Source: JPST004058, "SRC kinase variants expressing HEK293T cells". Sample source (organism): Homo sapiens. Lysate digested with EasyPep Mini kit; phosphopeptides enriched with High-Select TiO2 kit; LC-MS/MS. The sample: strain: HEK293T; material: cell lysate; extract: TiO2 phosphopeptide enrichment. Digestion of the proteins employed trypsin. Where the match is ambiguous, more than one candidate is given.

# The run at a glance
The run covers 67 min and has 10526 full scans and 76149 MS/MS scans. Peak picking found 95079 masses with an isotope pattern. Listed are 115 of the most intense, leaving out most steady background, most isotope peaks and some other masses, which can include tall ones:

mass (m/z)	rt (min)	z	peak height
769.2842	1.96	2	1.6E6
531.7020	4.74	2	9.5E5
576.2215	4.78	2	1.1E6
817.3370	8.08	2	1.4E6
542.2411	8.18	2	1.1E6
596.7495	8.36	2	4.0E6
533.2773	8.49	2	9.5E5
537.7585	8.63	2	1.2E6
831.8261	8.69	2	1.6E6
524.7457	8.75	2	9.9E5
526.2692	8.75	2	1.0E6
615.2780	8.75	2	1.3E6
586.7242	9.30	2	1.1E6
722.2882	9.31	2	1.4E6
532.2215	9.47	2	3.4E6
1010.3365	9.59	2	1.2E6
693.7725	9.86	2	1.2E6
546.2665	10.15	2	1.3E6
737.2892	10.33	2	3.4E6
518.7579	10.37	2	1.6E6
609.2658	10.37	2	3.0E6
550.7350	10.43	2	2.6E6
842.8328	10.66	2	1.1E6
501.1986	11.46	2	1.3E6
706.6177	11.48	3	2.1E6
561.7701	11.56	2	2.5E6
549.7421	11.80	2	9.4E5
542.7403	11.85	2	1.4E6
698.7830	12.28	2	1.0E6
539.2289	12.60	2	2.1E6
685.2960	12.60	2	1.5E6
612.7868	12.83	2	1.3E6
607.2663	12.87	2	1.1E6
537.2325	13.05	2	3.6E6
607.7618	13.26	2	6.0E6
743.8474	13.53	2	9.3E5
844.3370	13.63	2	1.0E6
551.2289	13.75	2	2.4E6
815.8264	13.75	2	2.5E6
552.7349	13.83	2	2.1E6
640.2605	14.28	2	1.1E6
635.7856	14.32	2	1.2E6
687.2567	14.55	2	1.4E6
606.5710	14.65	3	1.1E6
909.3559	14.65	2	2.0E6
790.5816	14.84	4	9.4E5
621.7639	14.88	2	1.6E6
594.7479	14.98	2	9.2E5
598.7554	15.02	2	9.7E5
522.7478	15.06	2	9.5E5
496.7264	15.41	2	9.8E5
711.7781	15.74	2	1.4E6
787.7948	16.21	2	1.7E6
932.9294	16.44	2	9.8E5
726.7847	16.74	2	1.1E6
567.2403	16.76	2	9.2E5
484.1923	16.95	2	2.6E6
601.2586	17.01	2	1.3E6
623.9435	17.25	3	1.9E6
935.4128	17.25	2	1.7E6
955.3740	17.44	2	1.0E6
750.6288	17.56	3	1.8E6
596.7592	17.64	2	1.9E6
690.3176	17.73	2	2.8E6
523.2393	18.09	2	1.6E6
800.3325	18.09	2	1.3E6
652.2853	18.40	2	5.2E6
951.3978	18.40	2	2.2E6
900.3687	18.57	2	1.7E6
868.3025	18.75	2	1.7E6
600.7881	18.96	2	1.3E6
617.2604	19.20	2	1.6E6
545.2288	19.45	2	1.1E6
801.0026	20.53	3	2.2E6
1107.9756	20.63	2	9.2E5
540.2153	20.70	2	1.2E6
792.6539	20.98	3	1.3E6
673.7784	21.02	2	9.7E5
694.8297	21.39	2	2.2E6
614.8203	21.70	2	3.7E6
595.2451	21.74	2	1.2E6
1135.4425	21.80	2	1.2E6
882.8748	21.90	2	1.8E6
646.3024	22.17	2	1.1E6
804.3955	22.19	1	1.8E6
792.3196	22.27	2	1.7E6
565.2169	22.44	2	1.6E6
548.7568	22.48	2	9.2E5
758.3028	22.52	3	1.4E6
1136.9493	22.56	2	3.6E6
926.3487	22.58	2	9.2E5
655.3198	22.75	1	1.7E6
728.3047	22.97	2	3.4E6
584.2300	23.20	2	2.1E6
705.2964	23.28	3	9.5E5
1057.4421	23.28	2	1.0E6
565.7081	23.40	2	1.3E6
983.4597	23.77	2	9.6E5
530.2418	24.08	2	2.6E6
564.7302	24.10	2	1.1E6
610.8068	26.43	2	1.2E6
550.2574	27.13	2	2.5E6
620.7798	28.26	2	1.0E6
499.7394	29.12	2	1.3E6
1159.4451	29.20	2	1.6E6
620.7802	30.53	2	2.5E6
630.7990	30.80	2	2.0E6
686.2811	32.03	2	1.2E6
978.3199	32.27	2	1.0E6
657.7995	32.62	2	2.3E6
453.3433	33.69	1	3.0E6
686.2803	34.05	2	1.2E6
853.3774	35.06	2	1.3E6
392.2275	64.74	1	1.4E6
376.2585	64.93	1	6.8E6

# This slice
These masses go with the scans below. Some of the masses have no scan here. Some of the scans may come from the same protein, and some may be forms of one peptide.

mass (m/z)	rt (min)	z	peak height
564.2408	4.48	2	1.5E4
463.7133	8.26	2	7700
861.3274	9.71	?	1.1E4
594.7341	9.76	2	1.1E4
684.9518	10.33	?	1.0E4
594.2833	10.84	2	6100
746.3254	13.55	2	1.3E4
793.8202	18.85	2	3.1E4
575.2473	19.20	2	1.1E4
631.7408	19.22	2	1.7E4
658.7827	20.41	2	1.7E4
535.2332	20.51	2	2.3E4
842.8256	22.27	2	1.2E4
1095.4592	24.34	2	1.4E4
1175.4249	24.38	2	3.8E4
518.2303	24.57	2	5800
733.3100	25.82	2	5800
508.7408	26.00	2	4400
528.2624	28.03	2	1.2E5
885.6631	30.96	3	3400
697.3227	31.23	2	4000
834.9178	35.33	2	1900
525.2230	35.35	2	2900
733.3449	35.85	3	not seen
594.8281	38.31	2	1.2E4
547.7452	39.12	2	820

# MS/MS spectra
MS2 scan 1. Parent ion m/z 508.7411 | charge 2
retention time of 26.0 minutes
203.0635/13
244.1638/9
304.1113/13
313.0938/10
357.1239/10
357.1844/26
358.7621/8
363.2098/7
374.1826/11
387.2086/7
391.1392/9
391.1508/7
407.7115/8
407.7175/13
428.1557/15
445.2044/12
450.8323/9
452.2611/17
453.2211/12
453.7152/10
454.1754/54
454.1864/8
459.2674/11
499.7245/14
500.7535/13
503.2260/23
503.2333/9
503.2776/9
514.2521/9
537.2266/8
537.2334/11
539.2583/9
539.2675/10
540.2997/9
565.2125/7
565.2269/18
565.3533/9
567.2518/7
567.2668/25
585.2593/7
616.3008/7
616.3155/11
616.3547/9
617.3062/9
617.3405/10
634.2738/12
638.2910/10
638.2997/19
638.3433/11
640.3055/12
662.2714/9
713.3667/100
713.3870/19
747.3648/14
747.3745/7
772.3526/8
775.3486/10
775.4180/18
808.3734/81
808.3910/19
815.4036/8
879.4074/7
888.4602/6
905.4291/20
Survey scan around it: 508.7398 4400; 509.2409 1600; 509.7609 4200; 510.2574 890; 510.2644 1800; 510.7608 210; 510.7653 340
Best candidate: SDTPLIY[+79.9663]K (secure, 99%)
Source protein: Isoleucine--tRNA ligase, cytoplasmic (IARS1, P41252)
Annotation: 203.0635 (b2) | 304.1113 (b3) | 357.1844 (y5^2) | 407.7115 (y6^2) | 499.7245 (prec-H2O^2) | 503.2260 (y3) | 514.2521 (b5) | 616.3155 (y4) | 713.3667 (y5)

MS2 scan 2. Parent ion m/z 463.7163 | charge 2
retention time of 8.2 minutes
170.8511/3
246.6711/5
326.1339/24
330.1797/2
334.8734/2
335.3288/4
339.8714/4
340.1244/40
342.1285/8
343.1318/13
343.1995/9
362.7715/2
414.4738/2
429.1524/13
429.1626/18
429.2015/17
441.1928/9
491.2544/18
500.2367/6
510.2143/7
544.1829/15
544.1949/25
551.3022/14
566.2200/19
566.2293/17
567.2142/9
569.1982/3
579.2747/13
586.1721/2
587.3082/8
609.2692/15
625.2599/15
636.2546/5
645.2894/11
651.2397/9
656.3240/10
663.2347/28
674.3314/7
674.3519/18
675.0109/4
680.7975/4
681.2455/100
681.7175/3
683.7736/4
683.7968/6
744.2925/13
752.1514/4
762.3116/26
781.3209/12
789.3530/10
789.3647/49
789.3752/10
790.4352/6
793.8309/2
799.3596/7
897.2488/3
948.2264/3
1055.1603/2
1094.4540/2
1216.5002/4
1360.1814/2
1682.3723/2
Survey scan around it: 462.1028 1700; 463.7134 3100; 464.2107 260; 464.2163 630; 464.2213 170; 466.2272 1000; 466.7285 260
Best candidate: HDSPEDVK (secure, 99%)
Source protein: Stress-induced-phosphoprotein 1 (STIP1, P31948)
Annotation: 340.1244 (b3) | 342.1285 (internal-PED) | 343.1995 (y3-H2O) | 429.1626 (internal-DSPE) | 566.2200 (b5) | 587.3082 (y5) | 656.3240 (y6-H2O) | 663.2347 (b6-H2O) | 674.3314 (y6) | 681.2455 (b6) | 762.3116 (b7-H2O) | 789.3647 (y7)

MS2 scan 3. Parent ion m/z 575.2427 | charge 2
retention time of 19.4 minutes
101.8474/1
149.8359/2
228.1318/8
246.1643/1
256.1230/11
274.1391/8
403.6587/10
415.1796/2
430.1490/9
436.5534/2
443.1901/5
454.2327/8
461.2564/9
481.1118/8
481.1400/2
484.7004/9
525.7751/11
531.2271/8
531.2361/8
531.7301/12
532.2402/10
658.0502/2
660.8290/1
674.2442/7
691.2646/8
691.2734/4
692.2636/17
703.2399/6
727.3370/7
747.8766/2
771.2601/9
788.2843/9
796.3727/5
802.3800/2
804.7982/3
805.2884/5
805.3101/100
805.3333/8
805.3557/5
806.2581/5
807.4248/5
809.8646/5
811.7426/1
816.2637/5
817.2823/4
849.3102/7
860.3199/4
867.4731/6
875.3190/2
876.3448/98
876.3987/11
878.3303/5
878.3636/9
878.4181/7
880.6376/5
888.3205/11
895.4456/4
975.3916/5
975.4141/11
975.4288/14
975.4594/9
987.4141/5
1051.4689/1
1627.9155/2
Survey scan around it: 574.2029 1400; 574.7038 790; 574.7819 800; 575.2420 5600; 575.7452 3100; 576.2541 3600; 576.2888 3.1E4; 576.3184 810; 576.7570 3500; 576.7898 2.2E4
Best candidate: SSVANC[+57.0215]Y[+79.9663]IR (secure, 99%)
Source protein: E3 ubiquitin-protein ligase TRIM37 (TRIM37, O94972)
Annotation: 274.1391 (b3) | 531.2361 (y3) | 531.7301 (y8^2) | 674.2442 (y4-NH3) | 691.2646 (y4) | 788.2843 (y5-NH3) | 805.3101 (y5) | 876.3448 (y6) | 975.4141 (y7)

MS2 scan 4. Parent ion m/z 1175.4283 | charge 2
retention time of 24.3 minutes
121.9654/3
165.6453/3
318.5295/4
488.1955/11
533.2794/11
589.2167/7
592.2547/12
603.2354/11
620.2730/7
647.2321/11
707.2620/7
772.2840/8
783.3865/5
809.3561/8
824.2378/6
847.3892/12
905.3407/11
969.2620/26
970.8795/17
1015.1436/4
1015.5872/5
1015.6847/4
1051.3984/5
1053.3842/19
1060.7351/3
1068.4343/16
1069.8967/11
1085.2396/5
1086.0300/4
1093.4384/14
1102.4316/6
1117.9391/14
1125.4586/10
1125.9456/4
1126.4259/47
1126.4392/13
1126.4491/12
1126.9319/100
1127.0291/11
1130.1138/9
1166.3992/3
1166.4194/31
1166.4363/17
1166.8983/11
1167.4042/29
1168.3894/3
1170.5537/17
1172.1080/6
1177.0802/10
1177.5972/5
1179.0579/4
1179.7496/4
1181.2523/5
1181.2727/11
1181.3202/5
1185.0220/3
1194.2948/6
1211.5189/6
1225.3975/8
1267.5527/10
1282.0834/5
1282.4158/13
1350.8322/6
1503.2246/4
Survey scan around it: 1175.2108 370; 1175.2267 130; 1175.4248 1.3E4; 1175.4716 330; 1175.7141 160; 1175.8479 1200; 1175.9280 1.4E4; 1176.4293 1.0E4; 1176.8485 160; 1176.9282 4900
Best candidate: NMGGPYGGGNYGPGGSGGS[+79.9663]GGY[+79.9663]GGR (uncertain, 55%); NMGGPYGGGNYGPGGS[+79.9663]GGSGGY[+79.9663]GGR (outside chance, 5%)
Localization is not certain.
Source protein: Heterogeneous nuclear ribonucleoproteins A2/B1 (HNRNPA2B1, P22626), if the peptide is right
Annotation (best match): 589.2167 (y5) | 772.2840 (y8-H3PO4) | 905.3407 (b10) | 1051.3984 (b11-NH3) | 1068.4343 (b11) | 1125.4586 (b12) | 1126.4392 (prec-H3PO4^2) | 1166.4194 (prec-H2O^2) | 1166.8983 (prec-NH3^2) | 1225.3975 (y13) | 1282.4158 (y14)

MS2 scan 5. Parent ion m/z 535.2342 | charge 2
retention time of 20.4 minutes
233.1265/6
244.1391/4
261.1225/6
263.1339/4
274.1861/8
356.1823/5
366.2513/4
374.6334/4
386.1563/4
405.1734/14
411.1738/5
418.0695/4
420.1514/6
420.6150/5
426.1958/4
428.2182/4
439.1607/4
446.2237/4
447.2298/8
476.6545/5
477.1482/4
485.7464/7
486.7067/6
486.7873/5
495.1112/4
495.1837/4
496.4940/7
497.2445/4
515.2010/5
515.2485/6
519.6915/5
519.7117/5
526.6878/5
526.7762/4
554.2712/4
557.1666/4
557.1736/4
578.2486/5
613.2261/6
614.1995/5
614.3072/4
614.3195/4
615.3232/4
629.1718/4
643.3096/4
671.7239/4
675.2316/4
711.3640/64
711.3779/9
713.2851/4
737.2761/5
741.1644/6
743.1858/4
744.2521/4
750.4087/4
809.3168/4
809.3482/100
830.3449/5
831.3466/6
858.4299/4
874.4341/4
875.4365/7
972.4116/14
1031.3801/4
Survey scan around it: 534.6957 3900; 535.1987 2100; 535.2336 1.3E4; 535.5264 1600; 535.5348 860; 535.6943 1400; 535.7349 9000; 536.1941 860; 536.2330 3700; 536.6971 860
Best candidate: PYPVS[+79.9663]PSDK (secure, 98%)
Source protein: Isoleucine--tRNA ligase, cytoplasmic (IARS1, P41252)
Annotation: 233.1265 (a2) | 261.1225 (b2) | 356.1823 (y7-H3PO4^2) | 405.1734 (y7^2) | 428.2182 (y4-H2O) | 446.2237 (y4) | 486.7067 (y8^2) | 515.2485 (y5-H3PO4) | 613.2261 (y5) | 614.3195 (y6-H3PO4) | 711.3640 (y7-H3PO4) | 809.3482 (y7) | 874.4341 (y8-H3PO4) | 972.4116 (y8)

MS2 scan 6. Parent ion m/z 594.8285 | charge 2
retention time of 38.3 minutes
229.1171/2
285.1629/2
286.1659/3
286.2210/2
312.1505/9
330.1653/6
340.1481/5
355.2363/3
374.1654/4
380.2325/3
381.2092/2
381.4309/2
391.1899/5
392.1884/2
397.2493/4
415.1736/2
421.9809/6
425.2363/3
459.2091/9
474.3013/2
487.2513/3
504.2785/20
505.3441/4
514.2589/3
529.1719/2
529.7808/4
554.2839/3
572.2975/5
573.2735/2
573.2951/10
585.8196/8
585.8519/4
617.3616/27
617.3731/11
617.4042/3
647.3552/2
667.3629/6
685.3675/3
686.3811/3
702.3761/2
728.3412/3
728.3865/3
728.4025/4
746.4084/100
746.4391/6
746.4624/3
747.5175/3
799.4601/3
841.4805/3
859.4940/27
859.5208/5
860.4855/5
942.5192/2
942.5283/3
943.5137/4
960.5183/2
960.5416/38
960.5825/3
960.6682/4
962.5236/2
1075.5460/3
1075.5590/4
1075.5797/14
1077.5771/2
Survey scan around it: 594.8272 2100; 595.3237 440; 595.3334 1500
Best candidate: IDTIEIITDR (secure, 99%)
Source protein: Heterogeneous nuclear ribonucleoproteins A2/B1 (HNRNPA2B1, P22626)
Annotation: 229.1171 (b2) | 312.1505 (b3-H2O) | 330.1653 (b3) | 374.1654 (y3-NH3) | 391.1899 (y3) | 425.2363 (b4-H2O) | 459.2091 (internal-DTIE) | 487.2513 (y4-NH3) | 504.2785 (y4) | 529.7808 (y9-NH3^2) | 554.2839 (b5-H2O) | 572.2975 (b5) | 585.8196 (prec-H2O^2) | 617.3616 (y5) | 667.3629 (b6-H2O) | 685.3675 (b6) | 728.3865 (y6-H2O) | 746.4084 (y6) | 841.4805 (y7-H2O) | 859.4940 (y7) | 942.5283 (y8-H2O) | 943.5137 (y8-NH3) | 960.5416 (y8) | 1075.5590 (y9)

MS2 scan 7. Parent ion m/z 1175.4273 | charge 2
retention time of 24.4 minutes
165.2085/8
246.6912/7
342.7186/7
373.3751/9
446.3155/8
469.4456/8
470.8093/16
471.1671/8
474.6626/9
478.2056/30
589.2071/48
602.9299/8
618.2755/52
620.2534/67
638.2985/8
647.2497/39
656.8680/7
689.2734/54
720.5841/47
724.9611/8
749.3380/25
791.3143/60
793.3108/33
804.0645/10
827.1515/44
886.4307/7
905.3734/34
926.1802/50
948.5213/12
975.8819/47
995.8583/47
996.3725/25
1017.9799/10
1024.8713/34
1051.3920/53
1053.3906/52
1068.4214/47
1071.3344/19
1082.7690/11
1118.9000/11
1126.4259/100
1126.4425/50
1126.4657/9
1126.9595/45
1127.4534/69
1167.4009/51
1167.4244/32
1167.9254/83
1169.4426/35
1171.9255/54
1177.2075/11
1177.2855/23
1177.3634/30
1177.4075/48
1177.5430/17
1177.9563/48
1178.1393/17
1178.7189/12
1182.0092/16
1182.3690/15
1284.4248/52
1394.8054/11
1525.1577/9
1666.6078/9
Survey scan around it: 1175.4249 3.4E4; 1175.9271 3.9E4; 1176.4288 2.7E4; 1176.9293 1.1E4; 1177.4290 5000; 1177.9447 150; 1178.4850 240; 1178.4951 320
Best candidate: NMGGPYGGGNYGPGGS[+79.9663]GGS[+79.9663]GGYGGR (outside chance, 35%); NMGGPYGGGNYGPGGSGGS[+79.9663]GGY[+79.9663]GGR (outside chance, 30%); NMGGPYGGGNYGPGGS[+79.9663]GGSGGY[+79.9663]GGR (outside chance, 15%); NMGGPYGGGNY[+79.9663]GPGGSGGS[+79.9663]GGYGGR (outside chance, 5%)
Localization is not certain.
Source protein: Heterogeneous nuclear ribonucleoproteins A2/B1 (HNRNPA2B1, P22626)
Annotation (best match): 620.2534 (b6) | 749.3380 (y9-H3PO4) | 791.3143 (b9) | 905.3734 (b10) | 995.8583 (y21^2) | 1051.3920 (b11-NH3) | 1068.4214 (b11) | 1071.3344 (y11) | 1126.4259 (prec-H3PO4^2)

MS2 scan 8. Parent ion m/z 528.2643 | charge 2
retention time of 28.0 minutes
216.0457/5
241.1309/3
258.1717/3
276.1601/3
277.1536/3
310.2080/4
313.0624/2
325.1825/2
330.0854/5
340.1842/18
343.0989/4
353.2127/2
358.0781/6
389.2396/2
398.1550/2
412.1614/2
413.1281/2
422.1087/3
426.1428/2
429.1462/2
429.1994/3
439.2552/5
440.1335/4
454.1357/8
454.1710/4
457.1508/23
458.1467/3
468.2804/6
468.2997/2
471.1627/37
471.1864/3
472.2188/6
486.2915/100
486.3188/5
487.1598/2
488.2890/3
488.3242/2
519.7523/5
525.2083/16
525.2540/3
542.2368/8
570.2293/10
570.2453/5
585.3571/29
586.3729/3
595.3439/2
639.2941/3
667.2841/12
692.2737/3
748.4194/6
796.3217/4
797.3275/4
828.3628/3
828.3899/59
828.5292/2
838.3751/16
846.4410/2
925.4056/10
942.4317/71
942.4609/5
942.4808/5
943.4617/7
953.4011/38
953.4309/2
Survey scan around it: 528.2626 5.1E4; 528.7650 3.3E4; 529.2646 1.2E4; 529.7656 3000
Best candidate: LNY[+79.9663]VPLEK (secure, 99%)
Source protein: Probable ATP-dependent RNA helicase DDX46 (DDX46, Q7L014)
Annotation: 330.0854 (internal-NY[+79.9663]-CO) | 340.1842 (internal-PLE) | 358.0781 (internal-NY[+79.9663]) | 389.2396 (y3) | 439.2552 (internal-VPLE) | 454.1357 (b3-NH3) | 457.1508 (internal-NY[+79.9663]V) | 468.2804 (y4-H2O) | 471.1627 (b3) | 486.2915 (y4) | 519.7523 (prec-NH3^2) | 542.2368 (a4) | 570.2293 (b4) | 585.3571 (y5) | 667.2841 (b5) | 828.3899 (y6) | 925.4056 (y7-NH3) | 942.4317 (y7)

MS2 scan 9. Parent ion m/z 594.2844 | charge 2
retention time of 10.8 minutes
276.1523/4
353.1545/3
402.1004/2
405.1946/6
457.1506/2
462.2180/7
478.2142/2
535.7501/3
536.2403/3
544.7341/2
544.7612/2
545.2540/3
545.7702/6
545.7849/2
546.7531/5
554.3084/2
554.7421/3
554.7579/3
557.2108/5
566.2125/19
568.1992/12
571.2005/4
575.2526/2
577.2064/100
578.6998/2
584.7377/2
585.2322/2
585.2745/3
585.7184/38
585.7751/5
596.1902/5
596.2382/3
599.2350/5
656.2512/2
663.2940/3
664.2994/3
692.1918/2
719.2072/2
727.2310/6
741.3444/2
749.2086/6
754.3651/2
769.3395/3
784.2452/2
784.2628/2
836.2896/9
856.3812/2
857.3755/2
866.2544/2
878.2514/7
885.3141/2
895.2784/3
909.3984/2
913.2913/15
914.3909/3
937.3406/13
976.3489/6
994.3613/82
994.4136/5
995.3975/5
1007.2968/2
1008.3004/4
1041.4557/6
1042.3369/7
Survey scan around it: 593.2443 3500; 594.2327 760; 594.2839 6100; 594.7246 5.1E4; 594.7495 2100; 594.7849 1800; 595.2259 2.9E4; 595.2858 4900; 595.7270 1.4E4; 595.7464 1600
Best candidate: Y[+79.9663]RAQGISANK (probable, 90%)
Source protein: Nuclear pore complex protein Nup93 (NUP93, Q8N1F7)
Annotation: 585.2745 (prec-H2O^2) | 585.7751 (prec-NH3^2) | 599.2350 (b4) | 656.2512 (b5) | 741.3444 (a6) | 769.3395 (b6) | 856.3812 (b7) | 909.3984 (b8-H2O) | 1041.4557 (b9)

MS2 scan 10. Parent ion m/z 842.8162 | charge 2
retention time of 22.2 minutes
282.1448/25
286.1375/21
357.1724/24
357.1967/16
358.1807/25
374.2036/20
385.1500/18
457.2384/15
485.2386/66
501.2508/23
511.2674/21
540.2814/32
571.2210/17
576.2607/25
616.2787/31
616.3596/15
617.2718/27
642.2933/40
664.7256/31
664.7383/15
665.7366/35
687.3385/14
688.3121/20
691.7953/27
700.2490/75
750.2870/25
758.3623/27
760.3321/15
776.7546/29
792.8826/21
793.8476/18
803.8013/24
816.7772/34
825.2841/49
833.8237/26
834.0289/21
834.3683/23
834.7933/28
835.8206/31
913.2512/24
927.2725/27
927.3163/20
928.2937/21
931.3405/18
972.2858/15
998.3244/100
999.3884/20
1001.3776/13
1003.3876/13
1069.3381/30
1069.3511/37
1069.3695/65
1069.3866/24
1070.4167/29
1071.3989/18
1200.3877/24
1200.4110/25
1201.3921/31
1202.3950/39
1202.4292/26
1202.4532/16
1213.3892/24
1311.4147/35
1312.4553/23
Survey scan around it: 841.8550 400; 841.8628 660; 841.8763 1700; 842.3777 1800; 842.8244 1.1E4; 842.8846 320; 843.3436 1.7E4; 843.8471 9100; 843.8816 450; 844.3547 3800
Best candidate: GEVAQMAAY[+79.9663]Y[+79.9663]EHR (secure, 99%)
Source protein: Replication factor C subunit 3 (RFC3, P40938)
Annotation: 286.1375 (b3) | 357.1724 (b4) | 457.2384 (a5) | 485.2386 (b5) | 616.2787 (b6) | 664.7256 (y9^2) | 700.2490 (y10^2) | 758.3623 (b8) | 833.8237 (prec-H2O^2) | 927.2725 (y5) | 998.3244 (y6) | 1001.3776 (b9) | 1069.3511 (y7) | 1200.3877 (y8) | 1201.3921 (y8 isotope) | 1202.3950 (y8 2nd isotope) | 1311.4147 (y9-NH3)

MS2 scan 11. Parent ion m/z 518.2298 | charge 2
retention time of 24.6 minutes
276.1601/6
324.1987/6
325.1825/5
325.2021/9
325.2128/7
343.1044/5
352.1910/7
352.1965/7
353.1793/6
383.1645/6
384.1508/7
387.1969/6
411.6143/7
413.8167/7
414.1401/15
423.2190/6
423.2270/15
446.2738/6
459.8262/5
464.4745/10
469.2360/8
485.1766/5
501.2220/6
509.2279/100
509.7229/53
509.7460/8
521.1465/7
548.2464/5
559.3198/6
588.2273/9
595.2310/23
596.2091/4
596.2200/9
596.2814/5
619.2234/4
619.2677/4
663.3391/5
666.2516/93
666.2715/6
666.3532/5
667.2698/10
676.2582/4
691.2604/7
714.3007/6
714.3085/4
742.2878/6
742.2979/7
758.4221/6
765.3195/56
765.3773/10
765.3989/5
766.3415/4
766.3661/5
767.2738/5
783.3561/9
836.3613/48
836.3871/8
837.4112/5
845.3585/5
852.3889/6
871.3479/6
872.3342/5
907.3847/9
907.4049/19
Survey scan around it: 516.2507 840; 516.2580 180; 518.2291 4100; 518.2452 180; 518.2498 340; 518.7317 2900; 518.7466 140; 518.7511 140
Best candidate: QAAVY[+79.9663]FEK (secure, 99%)
Source protein: Stress-induced-phosphoprotein 1 (STIP1, P31948)
Annotation: 276.1601 (y2) | 343.1044 (internal-VY[+79.9663]) | 352.1965 (b4-H2O) | 353.1793 (b4-NH3) | 383.1645 (y5^2) | 423.2270 (y3) | 469.2360 (prec-H3PO4^2) | 509.2279 (prec-H2O^2) | 509.7229 (prec-NH3^2) | 595.2310 (b5-H2O) | 596.2091 (b5-NH3) | 666.2516 (y4) | 742.2979 (b6-H2O) | 765.3195 (y5) | 836.3613 (y6) | 871.3479 (b7-H2O) | 872.3342 (b7-NH3) | 907.4049 (y7)

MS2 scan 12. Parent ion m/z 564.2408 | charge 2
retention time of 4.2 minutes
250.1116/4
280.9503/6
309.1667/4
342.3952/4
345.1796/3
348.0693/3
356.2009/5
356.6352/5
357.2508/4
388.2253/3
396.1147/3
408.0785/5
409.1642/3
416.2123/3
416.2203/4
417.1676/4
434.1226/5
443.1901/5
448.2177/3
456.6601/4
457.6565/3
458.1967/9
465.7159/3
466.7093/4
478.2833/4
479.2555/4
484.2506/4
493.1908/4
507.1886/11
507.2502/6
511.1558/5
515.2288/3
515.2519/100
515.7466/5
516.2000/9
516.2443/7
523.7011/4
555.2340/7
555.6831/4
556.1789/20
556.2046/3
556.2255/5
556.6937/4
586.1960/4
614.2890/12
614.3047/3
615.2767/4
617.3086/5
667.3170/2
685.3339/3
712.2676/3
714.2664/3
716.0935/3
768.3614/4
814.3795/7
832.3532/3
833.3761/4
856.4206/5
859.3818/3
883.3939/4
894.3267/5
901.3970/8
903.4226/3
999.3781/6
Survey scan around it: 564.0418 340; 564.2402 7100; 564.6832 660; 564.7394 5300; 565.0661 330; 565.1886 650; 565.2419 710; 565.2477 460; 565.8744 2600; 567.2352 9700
Best candidate: KSEAPS[+79.9663]GESR (probable, 90%); KSEAPSGES[+79.9663]R (outside chance, 10%)
Localization is not certain.
Source protein: Eukaryotic translation initiation factor 3 subunit C-like protein (EIF3CL, B5ME19) (or a close relative)
Annotation (best match): 345.1796 (b3) | 356.6352 (y6^2) | 416.2123 (b4) | 448.2177 (y4) | 515.2519 (prec-H3PO4^2) | 555.2340 (prec-H2O^2) | 614.2890 (y6-H3PO4) | 685.3339 (y7-H3PO4) | 712.2676 (y6) | 768.3614 (b8-H3PO4) | 814.3795 (y8-H3PO4) | 894.3267 (y8-H2O) | 901.3970 (y9-H3PO4) | 999.3781 (y9)

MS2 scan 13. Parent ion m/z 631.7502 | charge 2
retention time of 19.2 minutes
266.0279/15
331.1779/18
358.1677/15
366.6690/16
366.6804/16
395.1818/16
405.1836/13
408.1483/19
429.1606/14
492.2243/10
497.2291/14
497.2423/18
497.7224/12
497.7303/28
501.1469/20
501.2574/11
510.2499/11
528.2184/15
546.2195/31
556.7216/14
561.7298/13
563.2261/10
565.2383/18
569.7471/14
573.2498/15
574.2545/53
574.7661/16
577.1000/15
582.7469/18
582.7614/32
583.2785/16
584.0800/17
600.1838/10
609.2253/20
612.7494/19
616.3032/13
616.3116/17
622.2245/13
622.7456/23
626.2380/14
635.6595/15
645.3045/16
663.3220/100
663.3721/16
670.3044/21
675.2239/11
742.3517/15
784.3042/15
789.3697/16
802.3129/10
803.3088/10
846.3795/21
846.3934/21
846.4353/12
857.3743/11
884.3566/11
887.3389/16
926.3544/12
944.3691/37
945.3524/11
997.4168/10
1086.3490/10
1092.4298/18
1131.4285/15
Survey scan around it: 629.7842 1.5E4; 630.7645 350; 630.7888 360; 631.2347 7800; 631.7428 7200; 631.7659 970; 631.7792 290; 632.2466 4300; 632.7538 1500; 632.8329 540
Best candidate: GNFGGS[+79.9663]PGYGGGR (probable, 90%)
Source protein: Heterogeneous nuclear ribonucleoproteins A2/B1 (HNRNPA2B1, P22626)
Annotation: 366.6804 (y8-H3PO4^2) | 395.1818 (y9-H3PO4^2) | 492.2243 (y5-NH3) | 497.2291 (y11-H3PO4^2) | 546.2195 (y11^2) | 582.7614 (prec-H3PO4^2) | 600.1838 (b6) | 622.7456 (prec-H2O^2) | 663.3220 (y7) | 789.3697 (y9-H3PO4) | 846.3795 (y10-H3PO4) | 887.3389 (y9) | 926.3544 (y10-H2O) | 944.3691 (y10)

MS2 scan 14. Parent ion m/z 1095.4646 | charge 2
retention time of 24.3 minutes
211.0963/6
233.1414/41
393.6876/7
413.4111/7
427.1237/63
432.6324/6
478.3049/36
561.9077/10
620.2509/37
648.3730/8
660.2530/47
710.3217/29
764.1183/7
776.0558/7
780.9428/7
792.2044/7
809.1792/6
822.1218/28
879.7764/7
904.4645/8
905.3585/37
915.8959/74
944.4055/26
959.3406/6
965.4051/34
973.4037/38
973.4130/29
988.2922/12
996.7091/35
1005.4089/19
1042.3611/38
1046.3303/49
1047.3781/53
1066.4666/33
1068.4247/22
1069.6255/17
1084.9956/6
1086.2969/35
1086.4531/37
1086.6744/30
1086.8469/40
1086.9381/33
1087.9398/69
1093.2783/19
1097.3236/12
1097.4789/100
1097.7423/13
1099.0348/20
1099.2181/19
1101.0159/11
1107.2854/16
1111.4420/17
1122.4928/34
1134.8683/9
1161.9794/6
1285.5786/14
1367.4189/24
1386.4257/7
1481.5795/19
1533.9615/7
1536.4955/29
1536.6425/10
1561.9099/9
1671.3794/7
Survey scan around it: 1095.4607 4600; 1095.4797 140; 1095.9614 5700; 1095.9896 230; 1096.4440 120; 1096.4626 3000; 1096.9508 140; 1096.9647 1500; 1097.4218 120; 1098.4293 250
Best candidate: NMGGPYGGGNYGPGGSGGSGGYGGR (probable, 90%)
Source protein: Heterogeneous nuclear ribonucleoproteins A2/B1 (HNRNPA2B1, P22626)
Annotation: 620.2509 (b6) | 710.3217 (y8) | 905.3585 (b10) | 915.8959 (y21^2) | 944.4055 (y22^2) | 1068.4247 (b11) | 1086.4531 (prec-H2O^2) | 1086.9381 (prec-NH3^2) | 1122.4928 (y14)

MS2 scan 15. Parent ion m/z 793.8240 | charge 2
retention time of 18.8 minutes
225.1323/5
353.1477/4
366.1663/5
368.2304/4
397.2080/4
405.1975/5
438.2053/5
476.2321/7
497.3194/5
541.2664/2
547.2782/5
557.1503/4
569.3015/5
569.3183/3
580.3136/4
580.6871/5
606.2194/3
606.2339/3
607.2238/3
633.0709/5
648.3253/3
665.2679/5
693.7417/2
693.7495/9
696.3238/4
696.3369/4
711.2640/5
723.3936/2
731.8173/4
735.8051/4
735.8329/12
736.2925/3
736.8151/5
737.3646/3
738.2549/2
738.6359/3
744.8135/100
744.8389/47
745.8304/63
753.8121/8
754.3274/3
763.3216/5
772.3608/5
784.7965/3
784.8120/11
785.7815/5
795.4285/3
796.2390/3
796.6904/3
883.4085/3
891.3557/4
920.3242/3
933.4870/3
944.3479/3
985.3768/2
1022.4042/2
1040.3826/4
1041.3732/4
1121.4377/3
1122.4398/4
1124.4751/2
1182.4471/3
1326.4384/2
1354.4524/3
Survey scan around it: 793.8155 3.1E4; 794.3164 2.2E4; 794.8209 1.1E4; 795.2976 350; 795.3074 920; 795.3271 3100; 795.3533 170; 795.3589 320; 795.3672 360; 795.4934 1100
Best candidate: KGS[+79.9663]ITEY[+79.9663]TAAEEK (probable, 85%); KGSIT[+79.9663]EY[+79.9663]TAAEEK (outside chance, 10%)
Localization is not certain.
Source protein: BCL2/adenovirus E1B 19 kDa protein-interacting protein 2 (BNIP2, Q12982)
Annotation (best match): 368.2304 (b4-H3PO4) | 405.1975 (y3) | 476.2321 (y4) | 547.2782 (y5) | 648.3253 (y6) | 744.8389 (prec-H3PO4^2) | 784.8120 (prec-H2O^2) | 891.3557 (y7) | 1040.3826 (b8) | 1121.4377 (y9) | 1182.4471 (b10)

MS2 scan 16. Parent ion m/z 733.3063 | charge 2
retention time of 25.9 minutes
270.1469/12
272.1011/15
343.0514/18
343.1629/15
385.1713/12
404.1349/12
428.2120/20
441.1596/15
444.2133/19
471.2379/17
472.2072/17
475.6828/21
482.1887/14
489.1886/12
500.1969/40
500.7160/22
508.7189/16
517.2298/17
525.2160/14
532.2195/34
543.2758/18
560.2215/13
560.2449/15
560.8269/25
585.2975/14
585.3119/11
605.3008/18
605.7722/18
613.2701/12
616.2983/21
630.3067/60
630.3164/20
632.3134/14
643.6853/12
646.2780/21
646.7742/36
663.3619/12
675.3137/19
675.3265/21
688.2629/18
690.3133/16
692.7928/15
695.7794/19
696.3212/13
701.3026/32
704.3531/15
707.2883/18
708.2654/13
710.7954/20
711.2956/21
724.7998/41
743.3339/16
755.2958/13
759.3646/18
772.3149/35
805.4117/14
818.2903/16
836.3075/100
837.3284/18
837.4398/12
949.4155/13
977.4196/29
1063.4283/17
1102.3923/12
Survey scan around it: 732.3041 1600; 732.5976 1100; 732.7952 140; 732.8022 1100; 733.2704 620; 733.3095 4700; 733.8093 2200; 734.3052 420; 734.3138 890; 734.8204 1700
Best candidate: SSLDNIEM[+15.9949]AY[+79.9663]AR (secure, 99%)
Source protein: Nuclear pore complex protein Nup93 (NUP93, Q8N1F7)
Annotation: 270.1469 (b3-H2O) | 343.1629 (internal-LDN) | 385.1713 (b4-H2O) | 472.2072 (internal-DNIE) | 489.1886 (y3) | 500.1969 (b5-NH3) | 517.2298 (b5) | 532.2195 (y8^2) | 560.2215 (y4) | 630.3067 (b6) | 646.2780 (y10^2) | 724.7998 (prec-NH3^2) | 759.3646 (b7) | 818.2903 (y6-H2O) | 836.3075 (y6) | 977.4196 (b9) | 1063.4283 (y8)

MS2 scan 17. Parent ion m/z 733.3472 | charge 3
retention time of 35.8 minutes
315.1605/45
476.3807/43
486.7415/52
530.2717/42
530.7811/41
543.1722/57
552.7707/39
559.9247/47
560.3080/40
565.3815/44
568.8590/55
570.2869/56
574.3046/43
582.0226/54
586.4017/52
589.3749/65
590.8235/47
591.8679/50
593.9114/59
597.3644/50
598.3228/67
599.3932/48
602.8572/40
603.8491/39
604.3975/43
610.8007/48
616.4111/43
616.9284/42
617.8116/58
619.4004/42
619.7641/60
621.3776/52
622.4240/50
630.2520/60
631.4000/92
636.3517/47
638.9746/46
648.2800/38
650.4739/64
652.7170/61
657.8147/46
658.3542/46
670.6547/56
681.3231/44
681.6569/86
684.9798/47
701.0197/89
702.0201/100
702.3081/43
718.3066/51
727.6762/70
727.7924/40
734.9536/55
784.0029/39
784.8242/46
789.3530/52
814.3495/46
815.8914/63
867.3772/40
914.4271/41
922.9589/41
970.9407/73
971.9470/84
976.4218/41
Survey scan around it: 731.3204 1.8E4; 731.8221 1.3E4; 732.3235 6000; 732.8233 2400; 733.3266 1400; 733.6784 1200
Best candidate: GTVNVTREDS[+79.9663]PSEDPVFLR (uncertain, 50%)
Source protein: cGMP-dependent protein kinase 1 (PRKG1, Q13976), if the peptide is right
Annotation: 486.7415 (b9^2) | 530.2717 (y9^2) | 631.4000 (y5) | 727.6762 (prec-NH3^3) | 970.9407 (y16^2)

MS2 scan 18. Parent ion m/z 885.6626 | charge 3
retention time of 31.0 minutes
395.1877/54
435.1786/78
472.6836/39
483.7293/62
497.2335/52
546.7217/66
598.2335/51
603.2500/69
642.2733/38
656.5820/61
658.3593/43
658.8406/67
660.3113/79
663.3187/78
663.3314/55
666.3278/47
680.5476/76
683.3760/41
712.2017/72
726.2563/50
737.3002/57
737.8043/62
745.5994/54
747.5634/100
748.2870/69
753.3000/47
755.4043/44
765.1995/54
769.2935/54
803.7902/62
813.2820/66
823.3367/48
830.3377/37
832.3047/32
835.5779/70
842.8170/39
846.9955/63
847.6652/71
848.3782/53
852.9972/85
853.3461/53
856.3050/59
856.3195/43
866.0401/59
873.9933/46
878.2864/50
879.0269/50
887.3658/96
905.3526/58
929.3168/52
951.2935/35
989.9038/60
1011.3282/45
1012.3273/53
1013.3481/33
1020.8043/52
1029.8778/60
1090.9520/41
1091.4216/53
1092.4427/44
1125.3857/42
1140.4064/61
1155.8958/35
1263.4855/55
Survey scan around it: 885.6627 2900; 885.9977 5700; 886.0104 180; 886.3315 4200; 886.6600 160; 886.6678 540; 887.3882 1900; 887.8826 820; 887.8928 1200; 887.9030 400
Best candidate: GFGDGYNGY[+79.9663]GGGPGGGNFGGS[+79.9663]PGYGGGR (uncertain, 45%); GFGDGY[+79.9663]NGYGGGPGGGNFGGS[+79.9663]PGYGGGR (outside chance, 35%); GFGDGYNGY[+79.9663]GGGPGGGNFGGSPGY[+79.9663]GGGR (outside chance, 5%)
Localization is not certain.
Source protein: Heterogeneous nuclear ribonucleoproteins A2/B1 (HNRNPA2B1, P22626)
Annotation (best match): 395.1877 (y9-H3PO4^2) | 472.6836 (y10^2) | 497.2335 (y11-H3PO4^2) | 603.2500 (y12^2) | 663.3187 (y7) | 737.3002 (y16^2) | 737.8043 (y16^2 isotope) | 813.2820 (y8-NH3) | 852.9972 (prec-H3PO4^3) | 1011.3282 (b9) | 1012.3273 (b9 isotope) | 1029.8778 (y22^2) | 1090.9520 (y24-H3PO4^2) | 1091.4216 (y11) | 1125.3857 (b11)

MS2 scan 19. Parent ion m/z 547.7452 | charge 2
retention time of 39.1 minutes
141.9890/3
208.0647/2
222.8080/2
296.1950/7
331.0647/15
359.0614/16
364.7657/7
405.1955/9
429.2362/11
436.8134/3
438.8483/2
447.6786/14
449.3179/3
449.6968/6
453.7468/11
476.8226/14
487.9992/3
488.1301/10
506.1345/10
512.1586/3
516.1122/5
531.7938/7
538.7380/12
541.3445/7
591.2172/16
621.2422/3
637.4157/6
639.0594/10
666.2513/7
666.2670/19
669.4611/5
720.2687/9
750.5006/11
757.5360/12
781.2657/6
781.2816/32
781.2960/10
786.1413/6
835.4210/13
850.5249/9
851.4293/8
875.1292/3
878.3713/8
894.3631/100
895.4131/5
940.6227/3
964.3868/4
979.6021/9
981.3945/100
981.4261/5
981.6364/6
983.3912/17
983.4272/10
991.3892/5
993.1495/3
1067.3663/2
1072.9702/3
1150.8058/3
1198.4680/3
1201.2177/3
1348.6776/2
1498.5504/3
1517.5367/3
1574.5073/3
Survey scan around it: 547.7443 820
Best candidate: LSLDY[+79.9663]FEK (probable, 95%)
Source protein: Zinc finger C4H2 domain-containing protein (ZC4H2, Q9NQZ6)
Annotation: 296.1950 (b3-H2O) | 359.0614 (internal-DY[+79.9663]) | 429.2362 (b4) | 447.6786 (y6^2) | 506.1345 (internal-DY[+79.9663]F) | 538.7380 (prec-H2O^2) | 666.2513 (y4) | 781.2816 (y5) | 894.3631 (y6) | 981.3945 (y7)

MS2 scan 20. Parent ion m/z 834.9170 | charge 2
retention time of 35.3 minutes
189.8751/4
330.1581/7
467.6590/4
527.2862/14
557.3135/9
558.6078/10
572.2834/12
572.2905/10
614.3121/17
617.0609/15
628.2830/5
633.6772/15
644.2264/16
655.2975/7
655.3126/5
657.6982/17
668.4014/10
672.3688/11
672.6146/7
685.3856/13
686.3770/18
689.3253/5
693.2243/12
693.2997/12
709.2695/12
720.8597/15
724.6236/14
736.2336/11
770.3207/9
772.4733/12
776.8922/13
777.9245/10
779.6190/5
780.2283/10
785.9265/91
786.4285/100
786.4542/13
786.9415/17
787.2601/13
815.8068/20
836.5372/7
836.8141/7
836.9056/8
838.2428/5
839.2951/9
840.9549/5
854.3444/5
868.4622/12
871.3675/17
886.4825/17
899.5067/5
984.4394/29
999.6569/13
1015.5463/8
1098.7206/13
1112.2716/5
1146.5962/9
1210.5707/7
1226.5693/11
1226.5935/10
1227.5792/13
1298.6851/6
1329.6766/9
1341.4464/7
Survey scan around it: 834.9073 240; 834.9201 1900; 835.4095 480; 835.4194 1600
Compared with scan 6, this peptide measures about 480.18 Da heavier. Recurring here: that scan's b5. Moved by the same mass: scan 6's y3 to 871.3675 (y7 here), y4 to 984.4394 (y8 here), y6 to 1226.5693 (y10 here).
Best candidate: IDTIEIITDRQS[+79.9663]GK (secure, 99%)
Source protein: Heterogeneous nuclear ribonucleoproteins A2/B1 (HNRNPA2B1, P22626)
Annotation: 557.3135 (y5-H3PO4) | 572.2905 (b5) | 655.2975 (y5) | 685.3856 (b6) | 720.8597 (y12^2) | 770.3207 (y6) | 785.9265 (prec-H3PO4^2) | 786.4285 (prec-H3PO4^2 isotope) | 854.3444 (y7-NH3) | 871.3675 (y7) | 886.4825 (y8-H3PO4) | 899.5067 (b8) | 984.4394 (y8) | 1226.5693 (y10) | 1227.5792 (y10 isotope) | 1298.6851 (b11)

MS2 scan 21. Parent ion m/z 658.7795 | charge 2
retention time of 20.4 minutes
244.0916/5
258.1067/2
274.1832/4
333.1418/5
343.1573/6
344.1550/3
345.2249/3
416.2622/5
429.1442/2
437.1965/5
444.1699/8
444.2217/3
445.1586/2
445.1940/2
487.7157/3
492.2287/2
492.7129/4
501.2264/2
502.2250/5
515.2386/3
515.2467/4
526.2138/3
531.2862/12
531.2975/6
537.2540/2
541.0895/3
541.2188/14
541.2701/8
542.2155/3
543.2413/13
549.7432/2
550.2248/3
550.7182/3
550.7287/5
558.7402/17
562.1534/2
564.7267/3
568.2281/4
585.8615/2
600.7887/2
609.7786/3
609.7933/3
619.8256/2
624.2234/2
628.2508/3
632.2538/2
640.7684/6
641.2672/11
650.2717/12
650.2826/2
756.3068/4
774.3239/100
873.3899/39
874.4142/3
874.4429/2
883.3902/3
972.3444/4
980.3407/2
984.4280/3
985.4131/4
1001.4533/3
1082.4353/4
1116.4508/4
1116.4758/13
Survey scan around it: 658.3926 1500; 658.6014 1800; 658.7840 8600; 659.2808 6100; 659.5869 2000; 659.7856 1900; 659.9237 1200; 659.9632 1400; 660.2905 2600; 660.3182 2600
Best candidate: AEDQVY[+79.9663]DAAVR (secure, 99%)
Source protein: Kelch-like protein 7 (KLHL7, Q8IXQ5)
Annotation: 244.0916 (internal-DQ) | 258.1067 (internal-DAA) | 274.1832 (y2) | 345.2249 (y3) | 416.2622 (y4) | 437.1965 (y7^2) | 444.1699 (b4) | 492.2287 (y8-H2O^2) | 492.7129 (y8-NH3^2) | 501.2264 (y8^2) | 515.2467 (a5) | 526.2138 (b5-NH3) | 531.2862 (y5) | 543.2413 (b5) | 549.7432 (y9-H2O^2) | 550.2248 (y9-NH3^2) | 558.7402 (y9^2) | 609.7933 (prec-H3PO4^2) | 650.2717 (prec-NH3^2) | 756.3068 (y6-H2O) | 774.3239 (y6) | 873.3899 (y7) | 972.3444 (b8) | 984.4280 (y8-NH3) | 1001.4533 (y8) | 1116.4758 (y9)

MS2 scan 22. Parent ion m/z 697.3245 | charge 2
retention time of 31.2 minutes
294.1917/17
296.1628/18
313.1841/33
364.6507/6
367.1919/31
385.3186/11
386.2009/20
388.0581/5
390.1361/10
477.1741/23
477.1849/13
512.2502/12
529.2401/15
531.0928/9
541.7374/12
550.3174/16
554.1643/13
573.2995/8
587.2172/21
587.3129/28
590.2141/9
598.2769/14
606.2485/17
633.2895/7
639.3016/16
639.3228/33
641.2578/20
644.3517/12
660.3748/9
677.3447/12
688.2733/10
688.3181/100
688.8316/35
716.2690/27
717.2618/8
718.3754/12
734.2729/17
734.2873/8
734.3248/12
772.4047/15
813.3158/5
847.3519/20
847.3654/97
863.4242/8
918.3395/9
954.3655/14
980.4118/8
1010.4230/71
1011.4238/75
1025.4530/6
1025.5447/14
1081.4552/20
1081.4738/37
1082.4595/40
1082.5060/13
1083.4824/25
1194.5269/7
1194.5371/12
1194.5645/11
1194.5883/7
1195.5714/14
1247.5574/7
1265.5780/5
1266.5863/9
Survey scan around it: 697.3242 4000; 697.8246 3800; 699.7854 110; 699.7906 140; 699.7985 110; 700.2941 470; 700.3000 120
Best candidate: QALAYLEQSY[+79.9663]K (secure, 99%)
Source protein: Nuclear pore complex protein Nup93 (NUP93, Q8N1F7)
Annotation: 296.1628 (b3-NH3) | 313.1841 (b3) | 367.1919 (b4-NH3) | 390.1361 (y2) | 477.1741 (y3) | 587.2172 (y4-H2O) | 633.2895 (y10^2) | 660.3748 (b6) | 688.3181 (prec-H2O^2) | 716.2690 (y5-H2O) | 717.2618 (y5-NH3) | 734.2729 (y5) | 847.3654 (y6) | 1010.4230 (y7) | 1011.4238 (y7 isotope) | 1081.4552 (y8) | 1194.5371 (y9) | 1247.5574 (b10) | 1265.5780 (y10)

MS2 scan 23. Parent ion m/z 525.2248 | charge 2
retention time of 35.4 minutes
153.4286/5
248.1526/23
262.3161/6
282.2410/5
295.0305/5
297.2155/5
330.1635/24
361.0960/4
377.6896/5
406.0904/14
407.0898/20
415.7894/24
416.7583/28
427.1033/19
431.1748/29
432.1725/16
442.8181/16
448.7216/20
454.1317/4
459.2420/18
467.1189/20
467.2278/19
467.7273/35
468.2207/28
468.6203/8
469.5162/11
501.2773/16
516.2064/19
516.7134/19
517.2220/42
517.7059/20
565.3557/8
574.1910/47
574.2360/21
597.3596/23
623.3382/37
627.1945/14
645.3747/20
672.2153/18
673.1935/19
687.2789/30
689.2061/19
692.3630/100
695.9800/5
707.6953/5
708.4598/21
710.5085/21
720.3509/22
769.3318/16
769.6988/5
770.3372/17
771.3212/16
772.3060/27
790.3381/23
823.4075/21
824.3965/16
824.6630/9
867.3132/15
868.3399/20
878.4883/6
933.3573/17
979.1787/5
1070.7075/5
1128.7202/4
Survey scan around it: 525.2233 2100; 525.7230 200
Best candidate: QMS[+79.9663]FDLTK (probable, 90%); QMSFDLT[+79.9663]K (outside chance, 5%)
Localization is not certain.
Source protein: Kinase D-interacting substrate of 220 kDa (KIDINS220, Q9ULH0)
Annotation (best match): 330.1635 (internal-DLT) | 427.1033 (b3) | 459.2420 (y4-NH3) | 516.7134 (prec-NH3^2) | 623.3382 (y5) | 689.2061 (b5) | 692.3630 (y6-H3PO4) | 790.3381 (y6) | 823.4075 (y7-H3PO4)

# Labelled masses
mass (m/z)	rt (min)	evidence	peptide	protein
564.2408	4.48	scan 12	KSEAPS[+79.9663]GESR (site uncertain)	EIF3CL (or a close relative)
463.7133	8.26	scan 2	HDSPEDVK	STIP1
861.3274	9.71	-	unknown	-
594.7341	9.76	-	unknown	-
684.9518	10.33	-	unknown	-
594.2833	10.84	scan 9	Y[+79.9663]RAQGISANK	NUP93
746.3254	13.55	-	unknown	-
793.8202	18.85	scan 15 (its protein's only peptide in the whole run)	KGS[+79.9663]ITEY[+79.9663]TAAEEK (site uncertain)	BNIP2 (rests on one peptide)
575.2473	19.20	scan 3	SSVANC[+57.0215]Y[+79.9663]IR	TRIM37
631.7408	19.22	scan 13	GNFGGS[+79.9663]PGYGGGR	HNRNPA2B1
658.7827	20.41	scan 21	AEDQVY[+79.9663]DAAVR	KLHL7
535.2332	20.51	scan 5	PYPVS[+79.9663]PSDK	IARS1
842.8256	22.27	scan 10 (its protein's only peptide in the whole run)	GEVAQMAAY[+79.9663]Y[+79.9663]EHR	RFC3 (rests on one peptide)
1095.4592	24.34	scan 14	NMGGPYGGGNYGPGGSGGSGGYGGR	HNRNPA2B1
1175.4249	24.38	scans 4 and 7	NMGGPYGGGNYGPGGSGGS[+79.9663]GGY[+79.9663]GGR (uncertain)	HNRNPA2B1, if the peptide is right
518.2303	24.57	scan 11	QAAVY[+79.9663]FEK	STIP1
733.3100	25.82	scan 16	SSLDNIEM[+15.9949]AY[+79.9663]AR	NUP93
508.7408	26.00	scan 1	SDTPLIY[+79.9663]K	IARS1
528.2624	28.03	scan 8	LNY[+79.9663]VPLEK	DDX46
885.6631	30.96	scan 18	GFGDGYNGY[+79.9663]GGGPGGGNFGGS[+79.9663]PGYGGGR (site uncertain)	HNRNPA2B1
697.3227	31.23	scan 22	QALAYLEQSY[+79.9663]K	NUP93
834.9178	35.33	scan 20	IDTIEIITDRQS[+79.9663]GK	HNRNPA2B1
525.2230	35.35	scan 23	QMS[+79.9663]FDLTK (site uncertain)	KIDINS220
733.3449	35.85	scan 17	GTVNVTREDS[+79.9663]PSEDPVFLR (uncertain)	PRKG1, if the peptide is right
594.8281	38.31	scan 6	IDTIEIITDR	HNRNPA2B1
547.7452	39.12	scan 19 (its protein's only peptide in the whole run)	LSLDY[+79.9663]FEK	ZC4H2 (rests on one peptide)

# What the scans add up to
- Scans 1 and 5: 2 peptides of Isoleucine--tRNA ligase, cytoplasmic (IARS1, P41252). These scans cover residues 403-410 and 1043-1051 of its 1262 residues.
- Scans 2 and 11: 2 peptides of Stress-induced-phosphoprotein 1 (STIP1, P31948). These scans cover residues 265-272 and 479-486 of its 543 residues.
- Scans 6, 7, 13, 14, 18 and 20: 5 peptides of Heterogeneous nuclear ribonucleoproteins A2/B1 (HNRNPA2B1, P22626). These scans cover residues 138-151, 239-266 and 326-350 of its 353 residues. Scan 4 may belong here too.
- Scans 9, 16 and 22: 3 peptides of Nuclear pore complex protein Nup93 (NUP93, Q8N1F7). These scans cover residues 176-187, 257-267 and 674-683 of its 819 residues.